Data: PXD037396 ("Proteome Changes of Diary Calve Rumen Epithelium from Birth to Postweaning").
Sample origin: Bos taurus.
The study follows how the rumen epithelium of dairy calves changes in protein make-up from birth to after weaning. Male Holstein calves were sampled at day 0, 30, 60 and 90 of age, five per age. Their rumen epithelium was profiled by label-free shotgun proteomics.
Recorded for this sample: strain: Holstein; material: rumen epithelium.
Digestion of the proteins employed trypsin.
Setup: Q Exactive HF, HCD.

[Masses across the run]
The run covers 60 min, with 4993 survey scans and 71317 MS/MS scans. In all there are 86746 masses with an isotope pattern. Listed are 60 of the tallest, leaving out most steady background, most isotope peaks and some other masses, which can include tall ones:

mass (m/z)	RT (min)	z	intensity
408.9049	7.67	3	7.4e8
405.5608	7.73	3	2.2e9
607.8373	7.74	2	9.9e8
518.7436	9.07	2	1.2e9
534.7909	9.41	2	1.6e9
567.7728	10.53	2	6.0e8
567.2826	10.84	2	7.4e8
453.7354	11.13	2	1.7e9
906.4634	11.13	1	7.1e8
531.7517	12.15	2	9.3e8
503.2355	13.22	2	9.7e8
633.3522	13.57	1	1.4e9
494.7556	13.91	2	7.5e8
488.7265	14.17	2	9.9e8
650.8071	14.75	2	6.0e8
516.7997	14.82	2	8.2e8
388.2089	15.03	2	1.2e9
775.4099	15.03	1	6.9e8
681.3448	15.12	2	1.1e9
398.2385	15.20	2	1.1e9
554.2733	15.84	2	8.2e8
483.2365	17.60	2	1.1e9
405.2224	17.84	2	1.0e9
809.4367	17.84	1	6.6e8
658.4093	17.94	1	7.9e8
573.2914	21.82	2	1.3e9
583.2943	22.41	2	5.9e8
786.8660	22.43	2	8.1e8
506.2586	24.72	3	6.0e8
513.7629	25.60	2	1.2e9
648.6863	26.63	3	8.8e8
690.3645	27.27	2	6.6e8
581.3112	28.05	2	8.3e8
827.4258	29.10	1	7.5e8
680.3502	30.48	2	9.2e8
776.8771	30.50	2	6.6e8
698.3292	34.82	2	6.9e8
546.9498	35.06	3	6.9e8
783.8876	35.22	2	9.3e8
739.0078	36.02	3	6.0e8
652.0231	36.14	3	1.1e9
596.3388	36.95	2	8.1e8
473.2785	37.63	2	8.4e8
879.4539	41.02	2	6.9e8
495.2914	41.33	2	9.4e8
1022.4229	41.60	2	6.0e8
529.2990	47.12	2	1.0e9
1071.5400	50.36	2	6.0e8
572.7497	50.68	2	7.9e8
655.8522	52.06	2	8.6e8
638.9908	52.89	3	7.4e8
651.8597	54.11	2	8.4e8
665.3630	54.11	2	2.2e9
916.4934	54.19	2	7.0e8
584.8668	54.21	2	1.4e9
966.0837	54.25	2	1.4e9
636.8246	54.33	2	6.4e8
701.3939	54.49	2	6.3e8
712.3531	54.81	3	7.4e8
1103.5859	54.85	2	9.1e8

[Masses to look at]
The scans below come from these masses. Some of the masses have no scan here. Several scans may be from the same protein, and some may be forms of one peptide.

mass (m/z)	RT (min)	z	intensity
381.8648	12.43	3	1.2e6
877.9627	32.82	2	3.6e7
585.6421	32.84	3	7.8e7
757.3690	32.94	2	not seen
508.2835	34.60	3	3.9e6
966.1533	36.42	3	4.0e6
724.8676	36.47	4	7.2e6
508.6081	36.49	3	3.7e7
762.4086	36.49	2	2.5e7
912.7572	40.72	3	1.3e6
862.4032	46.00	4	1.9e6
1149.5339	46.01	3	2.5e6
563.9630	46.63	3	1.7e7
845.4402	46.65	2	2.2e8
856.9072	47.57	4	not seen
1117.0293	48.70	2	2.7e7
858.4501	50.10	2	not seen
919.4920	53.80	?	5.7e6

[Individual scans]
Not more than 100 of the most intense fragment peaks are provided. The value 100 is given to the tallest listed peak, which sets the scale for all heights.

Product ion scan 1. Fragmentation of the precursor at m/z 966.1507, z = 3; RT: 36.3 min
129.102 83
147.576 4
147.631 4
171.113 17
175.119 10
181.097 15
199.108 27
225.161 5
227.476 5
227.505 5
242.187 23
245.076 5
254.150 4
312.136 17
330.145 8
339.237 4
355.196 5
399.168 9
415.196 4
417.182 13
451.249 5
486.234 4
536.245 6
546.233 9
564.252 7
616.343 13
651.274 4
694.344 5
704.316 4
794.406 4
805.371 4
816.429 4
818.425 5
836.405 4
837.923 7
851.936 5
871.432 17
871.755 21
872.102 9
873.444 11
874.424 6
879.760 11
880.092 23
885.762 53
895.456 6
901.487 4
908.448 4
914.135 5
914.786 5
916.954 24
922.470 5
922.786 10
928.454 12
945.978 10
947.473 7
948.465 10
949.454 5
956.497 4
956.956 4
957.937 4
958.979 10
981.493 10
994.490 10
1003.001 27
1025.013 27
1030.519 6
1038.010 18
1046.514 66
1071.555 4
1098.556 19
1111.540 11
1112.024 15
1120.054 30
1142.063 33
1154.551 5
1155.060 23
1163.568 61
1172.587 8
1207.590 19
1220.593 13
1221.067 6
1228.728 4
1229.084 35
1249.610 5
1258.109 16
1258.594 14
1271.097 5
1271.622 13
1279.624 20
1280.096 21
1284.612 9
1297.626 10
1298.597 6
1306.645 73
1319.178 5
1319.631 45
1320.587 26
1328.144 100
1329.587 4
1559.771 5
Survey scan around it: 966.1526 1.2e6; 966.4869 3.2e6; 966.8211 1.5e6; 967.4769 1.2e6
Peak identities:
int PT-CO	171.113
y1	175.119
int PT-H2O	181.097
int PT	199.108
b2-NH3	225.161
b2	242.187
b3	339.237
int EER	415.196
int PTMS	417.182
y8++	451.249
int PTMSF	564.252
y6	616.343
y12++	694.344
y14++	794.406
y15++	837.923
y16++	873.444
y25+++	885.762
y8	901.487
y17-NH3++	908.448
y17++	916.954
y26+++	928.454
y18-NH3++	958.979
y19-NH3++	994.490
y19++	1003.001
y9	1030.519
y20-NH3++	1038.010
y20++	1046.514
y21-NH3++	1111.540
y21++	1120.054
y22-H2O++	1154.551
y22-NH3++	1155.060
y22++	1163.568
y23-NH3++	1220.593
y23++	1229.084
y24-NH3++	1271.097
y24++	1279.624
y25-NH3++	1319.631
y25++	1328.144
Sequence: LKPTMSFSATSASSLAR[+0.9840]EEREPSISGR
P(correct): 90%
Source protein: Protein-glutamine gamma-glutamyltransferase E (TGM3, A6QP57)

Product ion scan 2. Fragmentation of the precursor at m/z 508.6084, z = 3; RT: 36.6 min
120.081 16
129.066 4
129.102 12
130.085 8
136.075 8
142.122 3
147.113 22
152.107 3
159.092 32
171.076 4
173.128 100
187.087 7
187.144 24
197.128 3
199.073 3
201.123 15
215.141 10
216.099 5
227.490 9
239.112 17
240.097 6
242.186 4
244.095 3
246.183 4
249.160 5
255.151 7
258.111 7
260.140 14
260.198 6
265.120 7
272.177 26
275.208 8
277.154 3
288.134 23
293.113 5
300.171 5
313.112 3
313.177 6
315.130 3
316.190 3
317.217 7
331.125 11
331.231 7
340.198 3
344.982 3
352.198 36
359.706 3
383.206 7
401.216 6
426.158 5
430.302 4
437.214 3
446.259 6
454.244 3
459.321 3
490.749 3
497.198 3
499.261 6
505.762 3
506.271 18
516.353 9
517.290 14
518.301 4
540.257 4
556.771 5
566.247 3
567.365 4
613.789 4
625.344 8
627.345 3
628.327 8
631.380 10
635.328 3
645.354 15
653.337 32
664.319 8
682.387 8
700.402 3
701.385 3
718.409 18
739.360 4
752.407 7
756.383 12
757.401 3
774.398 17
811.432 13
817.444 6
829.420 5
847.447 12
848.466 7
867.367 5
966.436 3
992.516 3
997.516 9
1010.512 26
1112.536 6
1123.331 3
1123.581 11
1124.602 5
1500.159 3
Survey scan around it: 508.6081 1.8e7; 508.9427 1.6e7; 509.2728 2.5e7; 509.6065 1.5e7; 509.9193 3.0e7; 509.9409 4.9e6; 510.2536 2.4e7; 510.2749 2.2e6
Peak identities:
y1-H2O	129.102
y1-NH3	130.085
Y immonium	136.075
y1	147.113
W immonium	159.092
a2	187.144
b2-H2O	197.128
b2	215.141
int N[+0.9840]GA	244.095
y2	275.208
y6++	316.190
int SN[+0.9840]GA	331.125
y7++	359.706
b3-H2O	383.206
b3	401.216
y4	459.321
y9++	505.762
y5	516.353
y6	631.380
y7-H2O	700.402
y7-NH3	701.385
y7	718.409
y8	847.447
y9-H2O	992.516
y9	1010.512
y10	1123.581
Sequence: ITWIYESN[+0.9840]GALKK
P(correct): 99%
Source protein: Protein-glutamine gamma-glutamyltransferase E (TGM3, A6QP57)

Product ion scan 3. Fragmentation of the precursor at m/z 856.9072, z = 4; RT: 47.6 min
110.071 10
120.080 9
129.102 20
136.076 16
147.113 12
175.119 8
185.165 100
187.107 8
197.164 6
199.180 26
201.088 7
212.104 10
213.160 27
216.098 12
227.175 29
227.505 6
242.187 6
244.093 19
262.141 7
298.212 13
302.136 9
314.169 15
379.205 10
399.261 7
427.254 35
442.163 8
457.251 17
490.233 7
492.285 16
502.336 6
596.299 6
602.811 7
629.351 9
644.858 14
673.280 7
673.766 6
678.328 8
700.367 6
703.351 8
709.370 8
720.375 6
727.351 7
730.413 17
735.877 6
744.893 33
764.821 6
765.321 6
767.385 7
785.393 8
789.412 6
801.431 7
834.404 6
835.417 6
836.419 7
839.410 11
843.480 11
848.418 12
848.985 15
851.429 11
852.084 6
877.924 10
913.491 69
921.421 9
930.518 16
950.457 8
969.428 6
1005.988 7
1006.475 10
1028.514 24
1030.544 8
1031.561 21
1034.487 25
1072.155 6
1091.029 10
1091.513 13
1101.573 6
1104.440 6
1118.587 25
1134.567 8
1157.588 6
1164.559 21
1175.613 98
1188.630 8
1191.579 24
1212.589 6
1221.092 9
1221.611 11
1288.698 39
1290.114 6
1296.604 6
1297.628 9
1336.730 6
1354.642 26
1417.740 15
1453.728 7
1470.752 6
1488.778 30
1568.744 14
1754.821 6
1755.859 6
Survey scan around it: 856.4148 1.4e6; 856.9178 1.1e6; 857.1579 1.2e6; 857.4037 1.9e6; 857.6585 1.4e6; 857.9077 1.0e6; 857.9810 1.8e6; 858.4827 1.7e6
Peak identities:
H immonium	110.071
F immonium	120.080
y1-H2O	129.102
Y immonium	136.076
y1	147.113
a2	185.165
b2	213.160
y2	262.141
int SVD	302.136
int VDV	314.169
int YYD	442.163
y8++	457.251
y4	490.233
y10++	596.299
y6	703.351
y12++	727.351
y14++	834.404
y15++	877.924
y8	913.491
y9	1028.514
y10	1191.579
y21++	1221.092
b23-NH3++	1296.604
y11	1354.642
y12	1453.728
y13	1568.744
y15	1754.821
Sequence: VITNFNSAHDTDQNLSVDVYYDPLGRPMDK
P(correct): 90%
Source protein: Protein-glutamine gamma-glutamyltransferase E (TGM3, A6QP57)

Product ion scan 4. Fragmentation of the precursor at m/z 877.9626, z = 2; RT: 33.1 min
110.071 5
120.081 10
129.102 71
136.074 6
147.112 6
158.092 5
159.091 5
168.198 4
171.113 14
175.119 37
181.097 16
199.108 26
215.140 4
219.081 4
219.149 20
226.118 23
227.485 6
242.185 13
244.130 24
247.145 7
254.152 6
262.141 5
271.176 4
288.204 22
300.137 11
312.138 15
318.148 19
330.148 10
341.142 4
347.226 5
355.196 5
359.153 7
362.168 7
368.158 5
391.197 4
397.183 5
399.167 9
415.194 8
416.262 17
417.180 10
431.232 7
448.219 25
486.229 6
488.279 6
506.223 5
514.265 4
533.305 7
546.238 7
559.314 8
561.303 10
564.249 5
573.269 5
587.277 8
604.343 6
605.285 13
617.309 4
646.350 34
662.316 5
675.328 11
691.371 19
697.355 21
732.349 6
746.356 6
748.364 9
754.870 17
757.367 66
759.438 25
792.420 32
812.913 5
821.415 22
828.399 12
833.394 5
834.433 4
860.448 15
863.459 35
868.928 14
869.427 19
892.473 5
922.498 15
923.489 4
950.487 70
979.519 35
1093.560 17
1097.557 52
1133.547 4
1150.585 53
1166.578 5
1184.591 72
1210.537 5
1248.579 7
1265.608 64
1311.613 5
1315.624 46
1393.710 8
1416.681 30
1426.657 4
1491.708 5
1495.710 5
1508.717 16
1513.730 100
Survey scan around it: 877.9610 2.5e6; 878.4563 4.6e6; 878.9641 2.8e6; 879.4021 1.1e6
Compared with scan 1, this peptide measures about 1141.52 Da lighter. Recurring here: scan 1's b2 and y1. Shifted by that mass, divided by the ion's charge: that scan's y25++ to 757.367 (y15++ here).
Peak identities:
F immonium	120.081
y1-NH3	158.092
int PT-CO	171.113
y1	175.119
int PT-H2O	181.097
int PT	199.108
int MS	219.081
b2	242.185
int PTM-H2O	312.138
int PTM	330.148
int PTMS	417.180
y5	533.305
int PTMSF	564.249
y6	604.343
y7	691.371
y15-H2O++	748.364
y15++	757.367
y8	792.420
y16-NH3++	812.913
y16++	821.415
y9	863.459
y10	950.487
y11	1097.557
y12-H2O	1166.578
y12	1184.591
y13	1315.624
y14	1416.681
y15-H2O	1495.710
y15	1513.730
Sequence: LKPTMSFSATSASSLAR
P(correct): 98%
Source protein: Protein-glutamine gamma-glutamyltransferase E (TGM3, A6QP57)
Probably co-isolated: VFDKDGNGYISAAELR [z=2] - b2 247.145, y2 288.204, b3 362.168, y4 488.279, y6 646.350, b6 662.316, y7 759.438, y8 922.498, y9 979.519, y10 1093.560, y11 1150.585, y12 1265.608, y13 1393.710

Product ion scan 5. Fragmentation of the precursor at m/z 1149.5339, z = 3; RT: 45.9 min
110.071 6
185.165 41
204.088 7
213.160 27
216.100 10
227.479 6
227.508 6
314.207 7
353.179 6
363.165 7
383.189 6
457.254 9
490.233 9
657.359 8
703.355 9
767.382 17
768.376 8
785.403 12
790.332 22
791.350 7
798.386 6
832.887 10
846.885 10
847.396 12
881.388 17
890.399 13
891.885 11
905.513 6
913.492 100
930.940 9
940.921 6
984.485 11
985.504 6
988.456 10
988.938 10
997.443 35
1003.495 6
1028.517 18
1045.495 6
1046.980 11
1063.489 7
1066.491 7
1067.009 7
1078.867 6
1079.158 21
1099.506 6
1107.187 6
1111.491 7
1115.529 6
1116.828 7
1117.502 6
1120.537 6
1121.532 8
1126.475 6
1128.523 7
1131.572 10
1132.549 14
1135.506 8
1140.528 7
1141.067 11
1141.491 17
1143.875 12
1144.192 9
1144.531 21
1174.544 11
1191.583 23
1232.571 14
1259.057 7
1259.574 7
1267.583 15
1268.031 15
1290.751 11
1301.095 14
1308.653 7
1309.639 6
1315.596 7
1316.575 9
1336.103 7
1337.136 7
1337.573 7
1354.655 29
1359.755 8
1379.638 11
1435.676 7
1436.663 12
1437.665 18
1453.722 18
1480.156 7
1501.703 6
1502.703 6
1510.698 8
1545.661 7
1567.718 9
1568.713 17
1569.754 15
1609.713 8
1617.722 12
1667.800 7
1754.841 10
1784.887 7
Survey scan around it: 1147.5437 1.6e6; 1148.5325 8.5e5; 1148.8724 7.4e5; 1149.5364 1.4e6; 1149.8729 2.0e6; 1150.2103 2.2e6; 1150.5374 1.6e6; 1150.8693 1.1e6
Compared with scan 3, this peptide measures about 21.98 Da heavier. Shared peaks include that scan's y8, y8++, y9, y10, y11, y12, y13 and y15.
Peak identities:
H immonium	110.071
a2	185.165
b2	213.160
int TN	216.100
b3	314.207
int TNF	363.165
y8++	457.254
y4	490.233
y6	703.355
b14++	790.332
b15++	846.885
b16-H2O++	881.388
b16++	890.399
y8	913.492
b17-H2O++	930.940
b9	984.485
b18-H2O++	988.456
b18-NH3++	988.938
b18++	997.443
y9	1028.517
b19++	1046.980
b10	1099.506
b20++	1128.523
prec-NH3+++	1143.875
y20++	1174.544
y10	1191.583
b22-NH3++	1259.057
y23++	1336.103
b12	1337.573
y11	1354.655
y24++	1379.638
y25++	1436.663
y12	1453.722
y13	1568.713
y28++	1617.722
y14	1667.800
y15	1754.841
Sequence: VITNFNSAHDTDQNLSVDVYYDPLGRPMDK + a sodium ion in place of a proton (+21.982 Da) (site open)
P(correct): 90%
Source protein: Protein-glutamine gamma-glutamyltransferase E (TGM3, A6QP57)

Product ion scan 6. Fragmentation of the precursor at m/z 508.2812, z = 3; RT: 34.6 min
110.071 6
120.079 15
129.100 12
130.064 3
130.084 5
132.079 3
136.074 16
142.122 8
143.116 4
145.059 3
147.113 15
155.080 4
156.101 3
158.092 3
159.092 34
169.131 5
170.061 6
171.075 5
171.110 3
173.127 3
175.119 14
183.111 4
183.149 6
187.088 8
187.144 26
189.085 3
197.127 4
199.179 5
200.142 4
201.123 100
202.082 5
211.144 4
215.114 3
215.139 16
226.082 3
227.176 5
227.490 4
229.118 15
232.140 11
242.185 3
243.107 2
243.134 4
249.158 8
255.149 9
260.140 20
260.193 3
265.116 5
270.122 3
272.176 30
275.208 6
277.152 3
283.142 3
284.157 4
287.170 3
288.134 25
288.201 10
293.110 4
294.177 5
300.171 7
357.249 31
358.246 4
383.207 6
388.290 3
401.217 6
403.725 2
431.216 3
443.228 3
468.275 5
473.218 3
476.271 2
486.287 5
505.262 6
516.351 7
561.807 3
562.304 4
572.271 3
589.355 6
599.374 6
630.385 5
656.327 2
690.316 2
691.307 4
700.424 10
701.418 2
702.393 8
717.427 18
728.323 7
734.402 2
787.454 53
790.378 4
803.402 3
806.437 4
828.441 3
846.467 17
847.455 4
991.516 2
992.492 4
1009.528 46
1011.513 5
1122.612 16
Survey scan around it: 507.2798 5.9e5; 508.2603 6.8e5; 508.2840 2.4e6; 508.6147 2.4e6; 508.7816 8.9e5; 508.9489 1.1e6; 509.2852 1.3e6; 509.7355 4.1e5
Compared with scan 2, the neutral mass is about 0.98 Da lighter. The peaks in common include that scan's b2, b3, y1, y2 and y5. Moved by the same mass, divided by the ion's charge: scan 2's y6 to 630.385, y7 to 717.427, y8 to 846.467, y9 to 1009.528, y9++ to 505.262.
Peak identities:
y1-NH3	130.084
Y immonium	136.074
y1	147.113
W immonium	159.092
a2	187.144
b2-H2O	197.127
b2	215.139
int NGA	243.107
y2	275.208
b3-H2O	383.207
y3	388.290
b3	401.217
y9++	505.262
y5	516.351
y10++	561.807
y10++ M+1	562.304
y6	630.385
y7	717.427
y8-H2O	828.441
y8	846.467
y9-H2O	991.516
y9-NH3	992.492
y9	1009.528
y10	1122.612
Sequence: ITWIYESNGALKK
P(correct): 99%
Source protein: Protein-glutamine gamma-glutamyltransferase E (TGM3, A6QP57)
Probably co-isolated: DISTLEPLK [z=2] - b2 229.118, y3 357.249, y5 599.374, y6 700.424, y7 787.454

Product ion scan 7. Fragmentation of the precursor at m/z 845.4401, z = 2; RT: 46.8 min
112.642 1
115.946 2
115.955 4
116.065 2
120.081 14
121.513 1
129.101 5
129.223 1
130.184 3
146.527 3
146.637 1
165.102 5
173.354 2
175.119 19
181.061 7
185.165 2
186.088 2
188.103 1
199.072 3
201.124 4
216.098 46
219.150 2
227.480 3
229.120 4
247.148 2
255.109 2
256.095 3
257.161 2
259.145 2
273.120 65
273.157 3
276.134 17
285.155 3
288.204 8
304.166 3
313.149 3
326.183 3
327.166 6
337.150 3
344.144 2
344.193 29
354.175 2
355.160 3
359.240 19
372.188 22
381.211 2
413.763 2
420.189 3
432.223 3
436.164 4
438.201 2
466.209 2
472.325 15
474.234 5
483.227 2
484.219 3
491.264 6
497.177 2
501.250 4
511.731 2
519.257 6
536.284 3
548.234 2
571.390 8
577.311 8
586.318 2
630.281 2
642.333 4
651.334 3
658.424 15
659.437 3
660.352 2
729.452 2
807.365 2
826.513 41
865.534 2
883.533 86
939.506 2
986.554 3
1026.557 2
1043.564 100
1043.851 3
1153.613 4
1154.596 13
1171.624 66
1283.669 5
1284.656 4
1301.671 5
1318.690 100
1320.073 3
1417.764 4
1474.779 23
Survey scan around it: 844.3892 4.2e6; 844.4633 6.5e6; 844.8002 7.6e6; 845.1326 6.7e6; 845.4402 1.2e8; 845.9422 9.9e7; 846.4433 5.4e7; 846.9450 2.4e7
Peak identities:
F immonium	120.081
y1	175.119
int QG	186.088
a2	188.103
b2-NH3	199.072
b2	216.098
b3-H2O	255.109
b3-NH3	256.095
b3	273.120
int FQ	276.134
int QGV	285.155
y2	288.204
int GVF	304.166
int GPAS	313.149
a4	344.193
b4-H2O	354.175
b4-NH3	355.160
y3	359.240
b4	372.188
y8++	413.763
int QGVF	432.223
int FQC[+57.0215]	436.164
y4	472.325
a5	491.264
b5-H2O	501.250
b5	519.257
y5	571.390
y11-H2O++	577.311
y11++	586.318
b6-NH3	630.281
y12-NH3++	651.334
y6	658.424
y7	729.452
y8	826.513
y9-H2O	865.534
y9	883.533
y10	1043.564
y11-H2O	1153.613
y11-NH3	1154.596
y11	1171.624
y12-NH3	1301.671
y12	1318.690
y13	1417.764
y14	1474.779
Sequence: SQGVFQC[+57.0215]GPASVIAIR
P(correct): 99%
Source protein: Protein-glutamine gamma-glutamyltransferase E (TGM3, A6QP57)

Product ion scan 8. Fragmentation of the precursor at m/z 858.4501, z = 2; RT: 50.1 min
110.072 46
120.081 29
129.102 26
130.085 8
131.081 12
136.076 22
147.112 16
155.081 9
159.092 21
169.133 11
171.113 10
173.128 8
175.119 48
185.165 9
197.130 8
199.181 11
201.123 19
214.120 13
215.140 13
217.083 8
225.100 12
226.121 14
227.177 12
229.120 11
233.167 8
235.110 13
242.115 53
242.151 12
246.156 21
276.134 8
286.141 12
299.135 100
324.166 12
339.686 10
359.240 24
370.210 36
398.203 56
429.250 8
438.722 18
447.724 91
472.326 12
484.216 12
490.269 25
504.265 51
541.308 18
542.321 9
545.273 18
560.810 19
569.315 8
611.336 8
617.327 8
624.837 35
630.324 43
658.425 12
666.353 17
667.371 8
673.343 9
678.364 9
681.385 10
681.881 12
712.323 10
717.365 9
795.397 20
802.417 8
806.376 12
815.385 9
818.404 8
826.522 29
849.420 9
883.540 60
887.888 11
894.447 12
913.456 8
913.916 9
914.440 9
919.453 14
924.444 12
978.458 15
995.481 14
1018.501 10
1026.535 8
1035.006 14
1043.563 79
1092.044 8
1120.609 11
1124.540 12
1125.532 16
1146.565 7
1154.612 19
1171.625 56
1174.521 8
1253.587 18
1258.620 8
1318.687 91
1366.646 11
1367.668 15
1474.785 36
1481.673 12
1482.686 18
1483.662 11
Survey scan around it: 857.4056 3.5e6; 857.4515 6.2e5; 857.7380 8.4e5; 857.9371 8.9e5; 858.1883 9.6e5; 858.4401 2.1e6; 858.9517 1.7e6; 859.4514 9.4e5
Compared with scan 7, the neutral mass is about 26.02 Da heavier. The peaks in common include scan 7's y4, y6, y8, y9, y10, y11, y12 and y14. Shifted by that mass: scan 7's b2 to 242.115, b3 to 299.135, b4 to 398.203, b5 to 545.273.
Peak identities:
F immonium	120.081
y1	175.119
a2	214.120
int GPA	226.121
b2	242.115
b3	299.135
y3	359.240
a4	370.210
b4	398.203
y4	472.326
b5	545.273
y6	658.425
y8	826.522
y9	883.540
y10-NH3	1026.535
y10	1043.563
y11-NH3	1154.612
y11	1171.625
y12	1318.687
y14	1474.785
Sequence: [+26.0157]-SQGVFQC[+57.0215]GPASVIAIR
P(correct): 85%
Source protein: Protein-glutamine gamma-glutamyltransferase E (TGM3, A6QP57)

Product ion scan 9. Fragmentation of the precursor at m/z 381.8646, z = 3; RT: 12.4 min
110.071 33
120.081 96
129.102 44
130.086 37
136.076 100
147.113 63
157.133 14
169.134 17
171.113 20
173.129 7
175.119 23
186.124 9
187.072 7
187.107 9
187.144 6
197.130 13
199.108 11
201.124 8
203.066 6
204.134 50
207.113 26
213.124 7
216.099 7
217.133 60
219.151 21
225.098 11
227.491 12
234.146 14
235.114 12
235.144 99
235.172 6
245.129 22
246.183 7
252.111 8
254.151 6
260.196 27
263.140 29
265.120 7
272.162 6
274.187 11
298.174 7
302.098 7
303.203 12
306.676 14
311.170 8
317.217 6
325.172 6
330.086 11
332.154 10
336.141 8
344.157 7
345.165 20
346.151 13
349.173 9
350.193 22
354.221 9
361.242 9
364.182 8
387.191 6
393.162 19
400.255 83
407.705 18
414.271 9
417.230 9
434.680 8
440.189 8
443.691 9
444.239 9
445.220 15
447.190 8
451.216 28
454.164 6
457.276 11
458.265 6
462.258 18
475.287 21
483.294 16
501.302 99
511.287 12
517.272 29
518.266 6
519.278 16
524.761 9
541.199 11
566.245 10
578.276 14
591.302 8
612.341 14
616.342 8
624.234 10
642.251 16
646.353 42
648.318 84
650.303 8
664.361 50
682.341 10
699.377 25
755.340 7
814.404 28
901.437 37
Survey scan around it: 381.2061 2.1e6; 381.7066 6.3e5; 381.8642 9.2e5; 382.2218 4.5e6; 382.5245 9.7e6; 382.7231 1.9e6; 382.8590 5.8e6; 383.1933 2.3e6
Peak identities:
H immonium	110.071
y1-H2O	129.102
y1-NH3	130.086
y1	147.113
y2-H2O	186.124
y2-NH3	187.107
y2	204.134
y3	303.203
y8++	407.705
y8	814.404
y9	901.437
Sequence: KNSADTHSVGK
P(correct): 55%
Close rivals: QPHVYGSDIK 15%
The fragments do not clearly separate these candidates.
Source protein: Protein-glutamine gamma-glutamyltransferase E (TGM3, A6QP57), if the peptide is right

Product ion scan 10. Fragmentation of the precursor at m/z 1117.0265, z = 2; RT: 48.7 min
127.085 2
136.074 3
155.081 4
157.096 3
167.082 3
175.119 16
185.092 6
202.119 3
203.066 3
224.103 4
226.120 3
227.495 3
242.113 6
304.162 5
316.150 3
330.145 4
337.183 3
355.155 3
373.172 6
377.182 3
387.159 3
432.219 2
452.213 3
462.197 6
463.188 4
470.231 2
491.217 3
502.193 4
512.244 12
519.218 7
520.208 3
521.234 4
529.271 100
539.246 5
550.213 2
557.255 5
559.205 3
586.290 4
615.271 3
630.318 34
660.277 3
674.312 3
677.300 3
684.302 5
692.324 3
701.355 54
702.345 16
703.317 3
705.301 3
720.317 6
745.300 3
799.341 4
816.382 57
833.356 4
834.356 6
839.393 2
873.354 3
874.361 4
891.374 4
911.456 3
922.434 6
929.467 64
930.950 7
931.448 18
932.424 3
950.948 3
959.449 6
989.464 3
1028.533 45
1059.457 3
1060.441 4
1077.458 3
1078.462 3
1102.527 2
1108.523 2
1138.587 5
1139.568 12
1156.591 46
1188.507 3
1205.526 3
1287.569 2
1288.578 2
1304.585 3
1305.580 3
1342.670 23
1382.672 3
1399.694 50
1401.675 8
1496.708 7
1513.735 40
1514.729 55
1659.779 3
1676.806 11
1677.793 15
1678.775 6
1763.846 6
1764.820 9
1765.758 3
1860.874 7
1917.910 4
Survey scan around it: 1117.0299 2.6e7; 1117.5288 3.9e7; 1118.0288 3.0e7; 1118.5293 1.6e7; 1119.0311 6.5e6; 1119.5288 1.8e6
Peak identities:
int GP-CO	127.085
Y immonium	136.074
int GP	155.081
int PS-CO	157.096
int PS-H2O	167.082
y1	175.119
int PS	185.092
b2	203.066
int GPS-H2O	224.103
int PQ	226.120
int GPS	242.113
y2	304.162
b3	316.150
b4	373.172
y3	432.219
b5-H2O	452.213
int PSYN	462.197
y4-NH3	512.244
int PSYNG	519.218
y4	529.271
b6-H2O	539.246
b6	557.255
y5	630.318
a7	692.324
y6	701.355
int PSYNGW	705.301
b7	720.317
y7	816.382
b8	834.356
b9-NH3	874.361
b9	891.374
y8-H2O	911.456
y16-NH3++	922.434
y8	929.467
y16++	930.950
y17-NH3++	950.948
y17++	959.449
y9	1028.533
b10-H2O	1059.457
b10-NH3	1060.441
b10	1077.458
b10 M+1	1078.462
prec-NH3++	1108.523
y10-H2O	1138.587
y10-NH3	1139.568
y10	1156.591
b11	1205.526
b12-NH3	1287.569
b12-NH3 M+1	1288.578
b12	1304.585
b12 M+1	1305.580
y11	1342.670
y12-NH3	1382.672
y12	1399.694
y13-NH3	1496.708
y13	1513.735
y13 M+1	1514.729
y14-NH3	1659.779
y14	1676.806
y15	1763.846
y16	1860.874
y17	1917.910
Sequence: SDLGPSYNGWQVLDATPQER
P(correct): 99%
Source protein: Protein-glutamine gamma-glutamyltransferase E (TGM3, A6QP57)

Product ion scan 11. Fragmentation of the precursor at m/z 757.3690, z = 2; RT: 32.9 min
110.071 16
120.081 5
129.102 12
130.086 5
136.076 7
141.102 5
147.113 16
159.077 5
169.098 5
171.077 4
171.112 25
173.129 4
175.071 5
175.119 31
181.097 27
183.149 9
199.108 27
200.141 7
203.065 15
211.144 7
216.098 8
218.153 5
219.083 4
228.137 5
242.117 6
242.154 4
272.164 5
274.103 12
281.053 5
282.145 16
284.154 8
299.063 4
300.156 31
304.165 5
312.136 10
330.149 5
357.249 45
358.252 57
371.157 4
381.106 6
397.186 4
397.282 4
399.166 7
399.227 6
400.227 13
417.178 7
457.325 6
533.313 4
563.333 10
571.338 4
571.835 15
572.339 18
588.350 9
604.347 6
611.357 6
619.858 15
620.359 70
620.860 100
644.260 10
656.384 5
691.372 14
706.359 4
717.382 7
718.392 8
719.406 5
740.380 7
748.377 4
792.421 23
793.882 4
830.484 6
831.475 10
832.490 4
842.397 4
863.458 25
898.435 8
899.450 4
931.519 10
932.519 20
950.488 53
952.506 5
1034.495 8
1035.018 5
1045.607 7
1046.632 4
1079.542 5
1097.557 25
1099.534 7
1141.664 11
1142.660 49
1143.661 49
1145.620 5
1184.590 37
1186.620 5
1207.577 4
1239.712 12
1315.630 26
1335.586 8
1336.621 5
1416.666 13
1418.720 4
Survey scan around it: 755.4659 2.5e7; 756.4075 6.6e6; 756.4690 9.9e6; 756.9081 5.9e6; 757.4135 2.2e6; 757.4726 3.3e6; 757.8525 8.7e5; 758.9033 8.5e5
Compared with scan 4, this peptide measures about 241.19 Da lighter. Shared peaks include scan 4's y7, y8, y9, y10, y11, y12, y13 and y14.
Peak identities:
F immonium	120.081
a2	171.112
y1	175.119
b2-H2O	181.097
b2	199.108
b3-H2O	312.136
b3	330.149
b4-H2O	399.166
b4	417.178
y6	604.347
y7	691.372
y8	792.421
y9	863.458
y10	950.488
y11-H2O	1079.542
y11	1097.557
y12	1184.590
y13	1315.630
y14	1416.666
Sequence: PTMSFSATSASSLAR
P(correct): 99%
Source protein: Protein-glutamine gamma-glutamyltransferase E (TGM3, A6QP57)

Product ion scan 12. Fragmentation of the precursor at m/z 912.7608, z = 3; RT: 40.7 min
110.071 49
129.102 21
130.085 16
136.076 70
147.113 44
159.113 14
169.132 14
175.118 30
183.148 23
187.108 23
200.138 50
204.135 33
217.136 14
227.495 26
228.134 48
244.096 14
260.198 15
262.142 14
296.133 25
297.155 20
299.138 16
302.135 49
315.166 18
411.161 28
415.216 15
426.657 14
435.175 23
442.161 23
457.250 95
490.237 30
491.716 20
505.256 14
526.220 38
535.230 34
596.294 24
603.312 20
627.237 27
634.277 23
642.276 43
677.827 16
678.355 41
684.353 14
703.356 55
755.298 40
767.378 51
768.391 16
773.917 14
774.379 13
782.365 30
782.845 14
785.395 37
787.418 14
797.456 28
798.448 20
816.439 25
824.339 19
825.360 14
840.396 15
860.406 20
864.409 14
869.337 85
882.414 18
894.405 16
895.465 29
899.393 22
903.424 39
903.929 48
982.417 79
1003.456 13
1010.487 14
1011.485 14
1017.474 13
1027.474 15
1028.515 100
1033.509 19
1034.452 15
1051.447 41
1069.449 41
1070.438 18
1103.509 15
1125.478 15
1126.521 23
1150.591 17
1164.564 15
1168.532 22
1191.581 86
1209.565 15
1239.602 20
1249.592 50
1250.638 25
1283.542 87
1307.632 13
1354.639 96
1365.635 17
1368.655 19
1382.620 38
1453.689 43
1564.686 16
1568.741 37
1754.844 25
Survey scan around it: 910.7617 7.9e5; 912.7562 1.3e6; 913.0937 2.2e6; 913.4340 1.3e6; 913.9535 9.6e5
Compared with scan 3, the neutral mass is about 688.34 Da lighter. Recurring here: scan 3's y6, y8++, y9, y10, y10++, y11, y13 and y15.
Peak identities:
H immonium	110.071
y1-H2O	129.102
y1-NH3	130.085
Y immonium	136.076
y1	147.113
int SV-CO	159.113
int SV	187.108
int NL-CO	200.138
int NL	228.134
y2	262.142
b3	296.133
int NLS-H2O	297.155
int SVD	302.135
int NLS	315.166
b4	411.161
int LSVD	415.216
b8-NH3++	426.657
b8++	435.175
int YYD	442.161
y8++	457.250
y4	490.237
b9++	491.716
b10-H2O++	526.220
b10++	535.230
y10++	596.294
b6	627.237
b12++	642.276
y11++	677.827
y6	703.356
b7	755.298
y7	816.439
b8	869.337
b9	982.417
y9-NH3	1011.485
b18++	1017.474
y9	1028.515
b10-H2O	1051.447
b10	1069.449
b11	1168.532
y10	1191.581
b12	1283.542
y11	1354.639
b13	1382.620
y12	1453.689
y13	1568.741
y15	1754.844
Sequence: SAHDTDQNLSVDVYYDPLGRPMDK
P(correct): 99%
Source protein: Protein-glutamine gamma-glutamyltransferase E (TGM3, A6QP57)

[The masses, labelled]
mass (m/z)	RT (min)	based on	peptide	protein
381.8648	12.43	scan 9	KNSADTHSVGK (uncertain)	TGM3, if the peptide is right
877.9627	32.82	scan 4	LKPTMSFSATSASSLAR	TGM3
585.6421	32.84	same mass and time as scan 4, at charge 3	LKPTMSFSATSASSLAR	TGM3
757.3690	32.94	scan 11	PTMSFSATSASSLAR	TGM3
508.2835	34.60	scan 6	ITWIYESNGALKK	TGM3
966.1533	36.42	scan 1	LKPTMSFSATSASSLAR[+0.9840]EEREPSISGR	TGM3
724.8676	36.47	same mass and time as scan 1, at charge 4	LKPTMSFSATSASSLAR[+0.9840]EEREPSISGR	TGM3
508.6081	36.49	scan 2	ITWIYESN[+0.9840]GALKK	TGM3
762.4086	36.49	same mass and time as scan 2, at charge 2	ITWIYESN[+0.9840]GALKK	TGM3
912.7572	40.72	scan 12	SAHDTDQNLSVDVYYDPLGRPMDK	TGM3
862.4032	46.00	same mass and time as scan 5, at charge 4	VITNFNSAHDTDQNLSVDVYYDPLGRPMDK with a sodium ion in place of a proton (+21.982 Da) (unlocalised)	TGM3
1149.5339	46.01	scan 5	VITNFNSAHDTDQNLSVDVYYDPLGRPMDK plus a sodium ion in place of a proton (+21.982 Da), site not determined	TGM3
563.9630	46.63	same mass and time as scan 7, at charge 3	SQGVFQC[+57.0215]GPASVIAIR	TGM3
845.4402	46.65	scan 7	SQGVFQC[+57.0215]GPASVIAIR	TGM3
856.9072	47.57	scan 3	VITNFNSAHDTDQNLSVDVYYDPLGRPMDK	TGM3
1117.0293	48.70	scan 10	SDLGPSYNGWQVLDATPQER	TGM3
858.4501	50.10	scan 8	[+26.0157]-SQGVFQC[+57.0215]GPASVIAIR	TGM3
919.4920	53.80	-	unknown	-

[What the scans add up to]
- Scans 1, 2, 3, 4, 5, 6, 7, 8, 10, 11 and 12: 8 peptides of Protein-glutamine gamma-glutamyltransferase E (TGM3, A6QP57). These scans cover residues 292-321, 340-375, 397-409 and 458-484 of its 691 residues. Scan 9 may belong here too.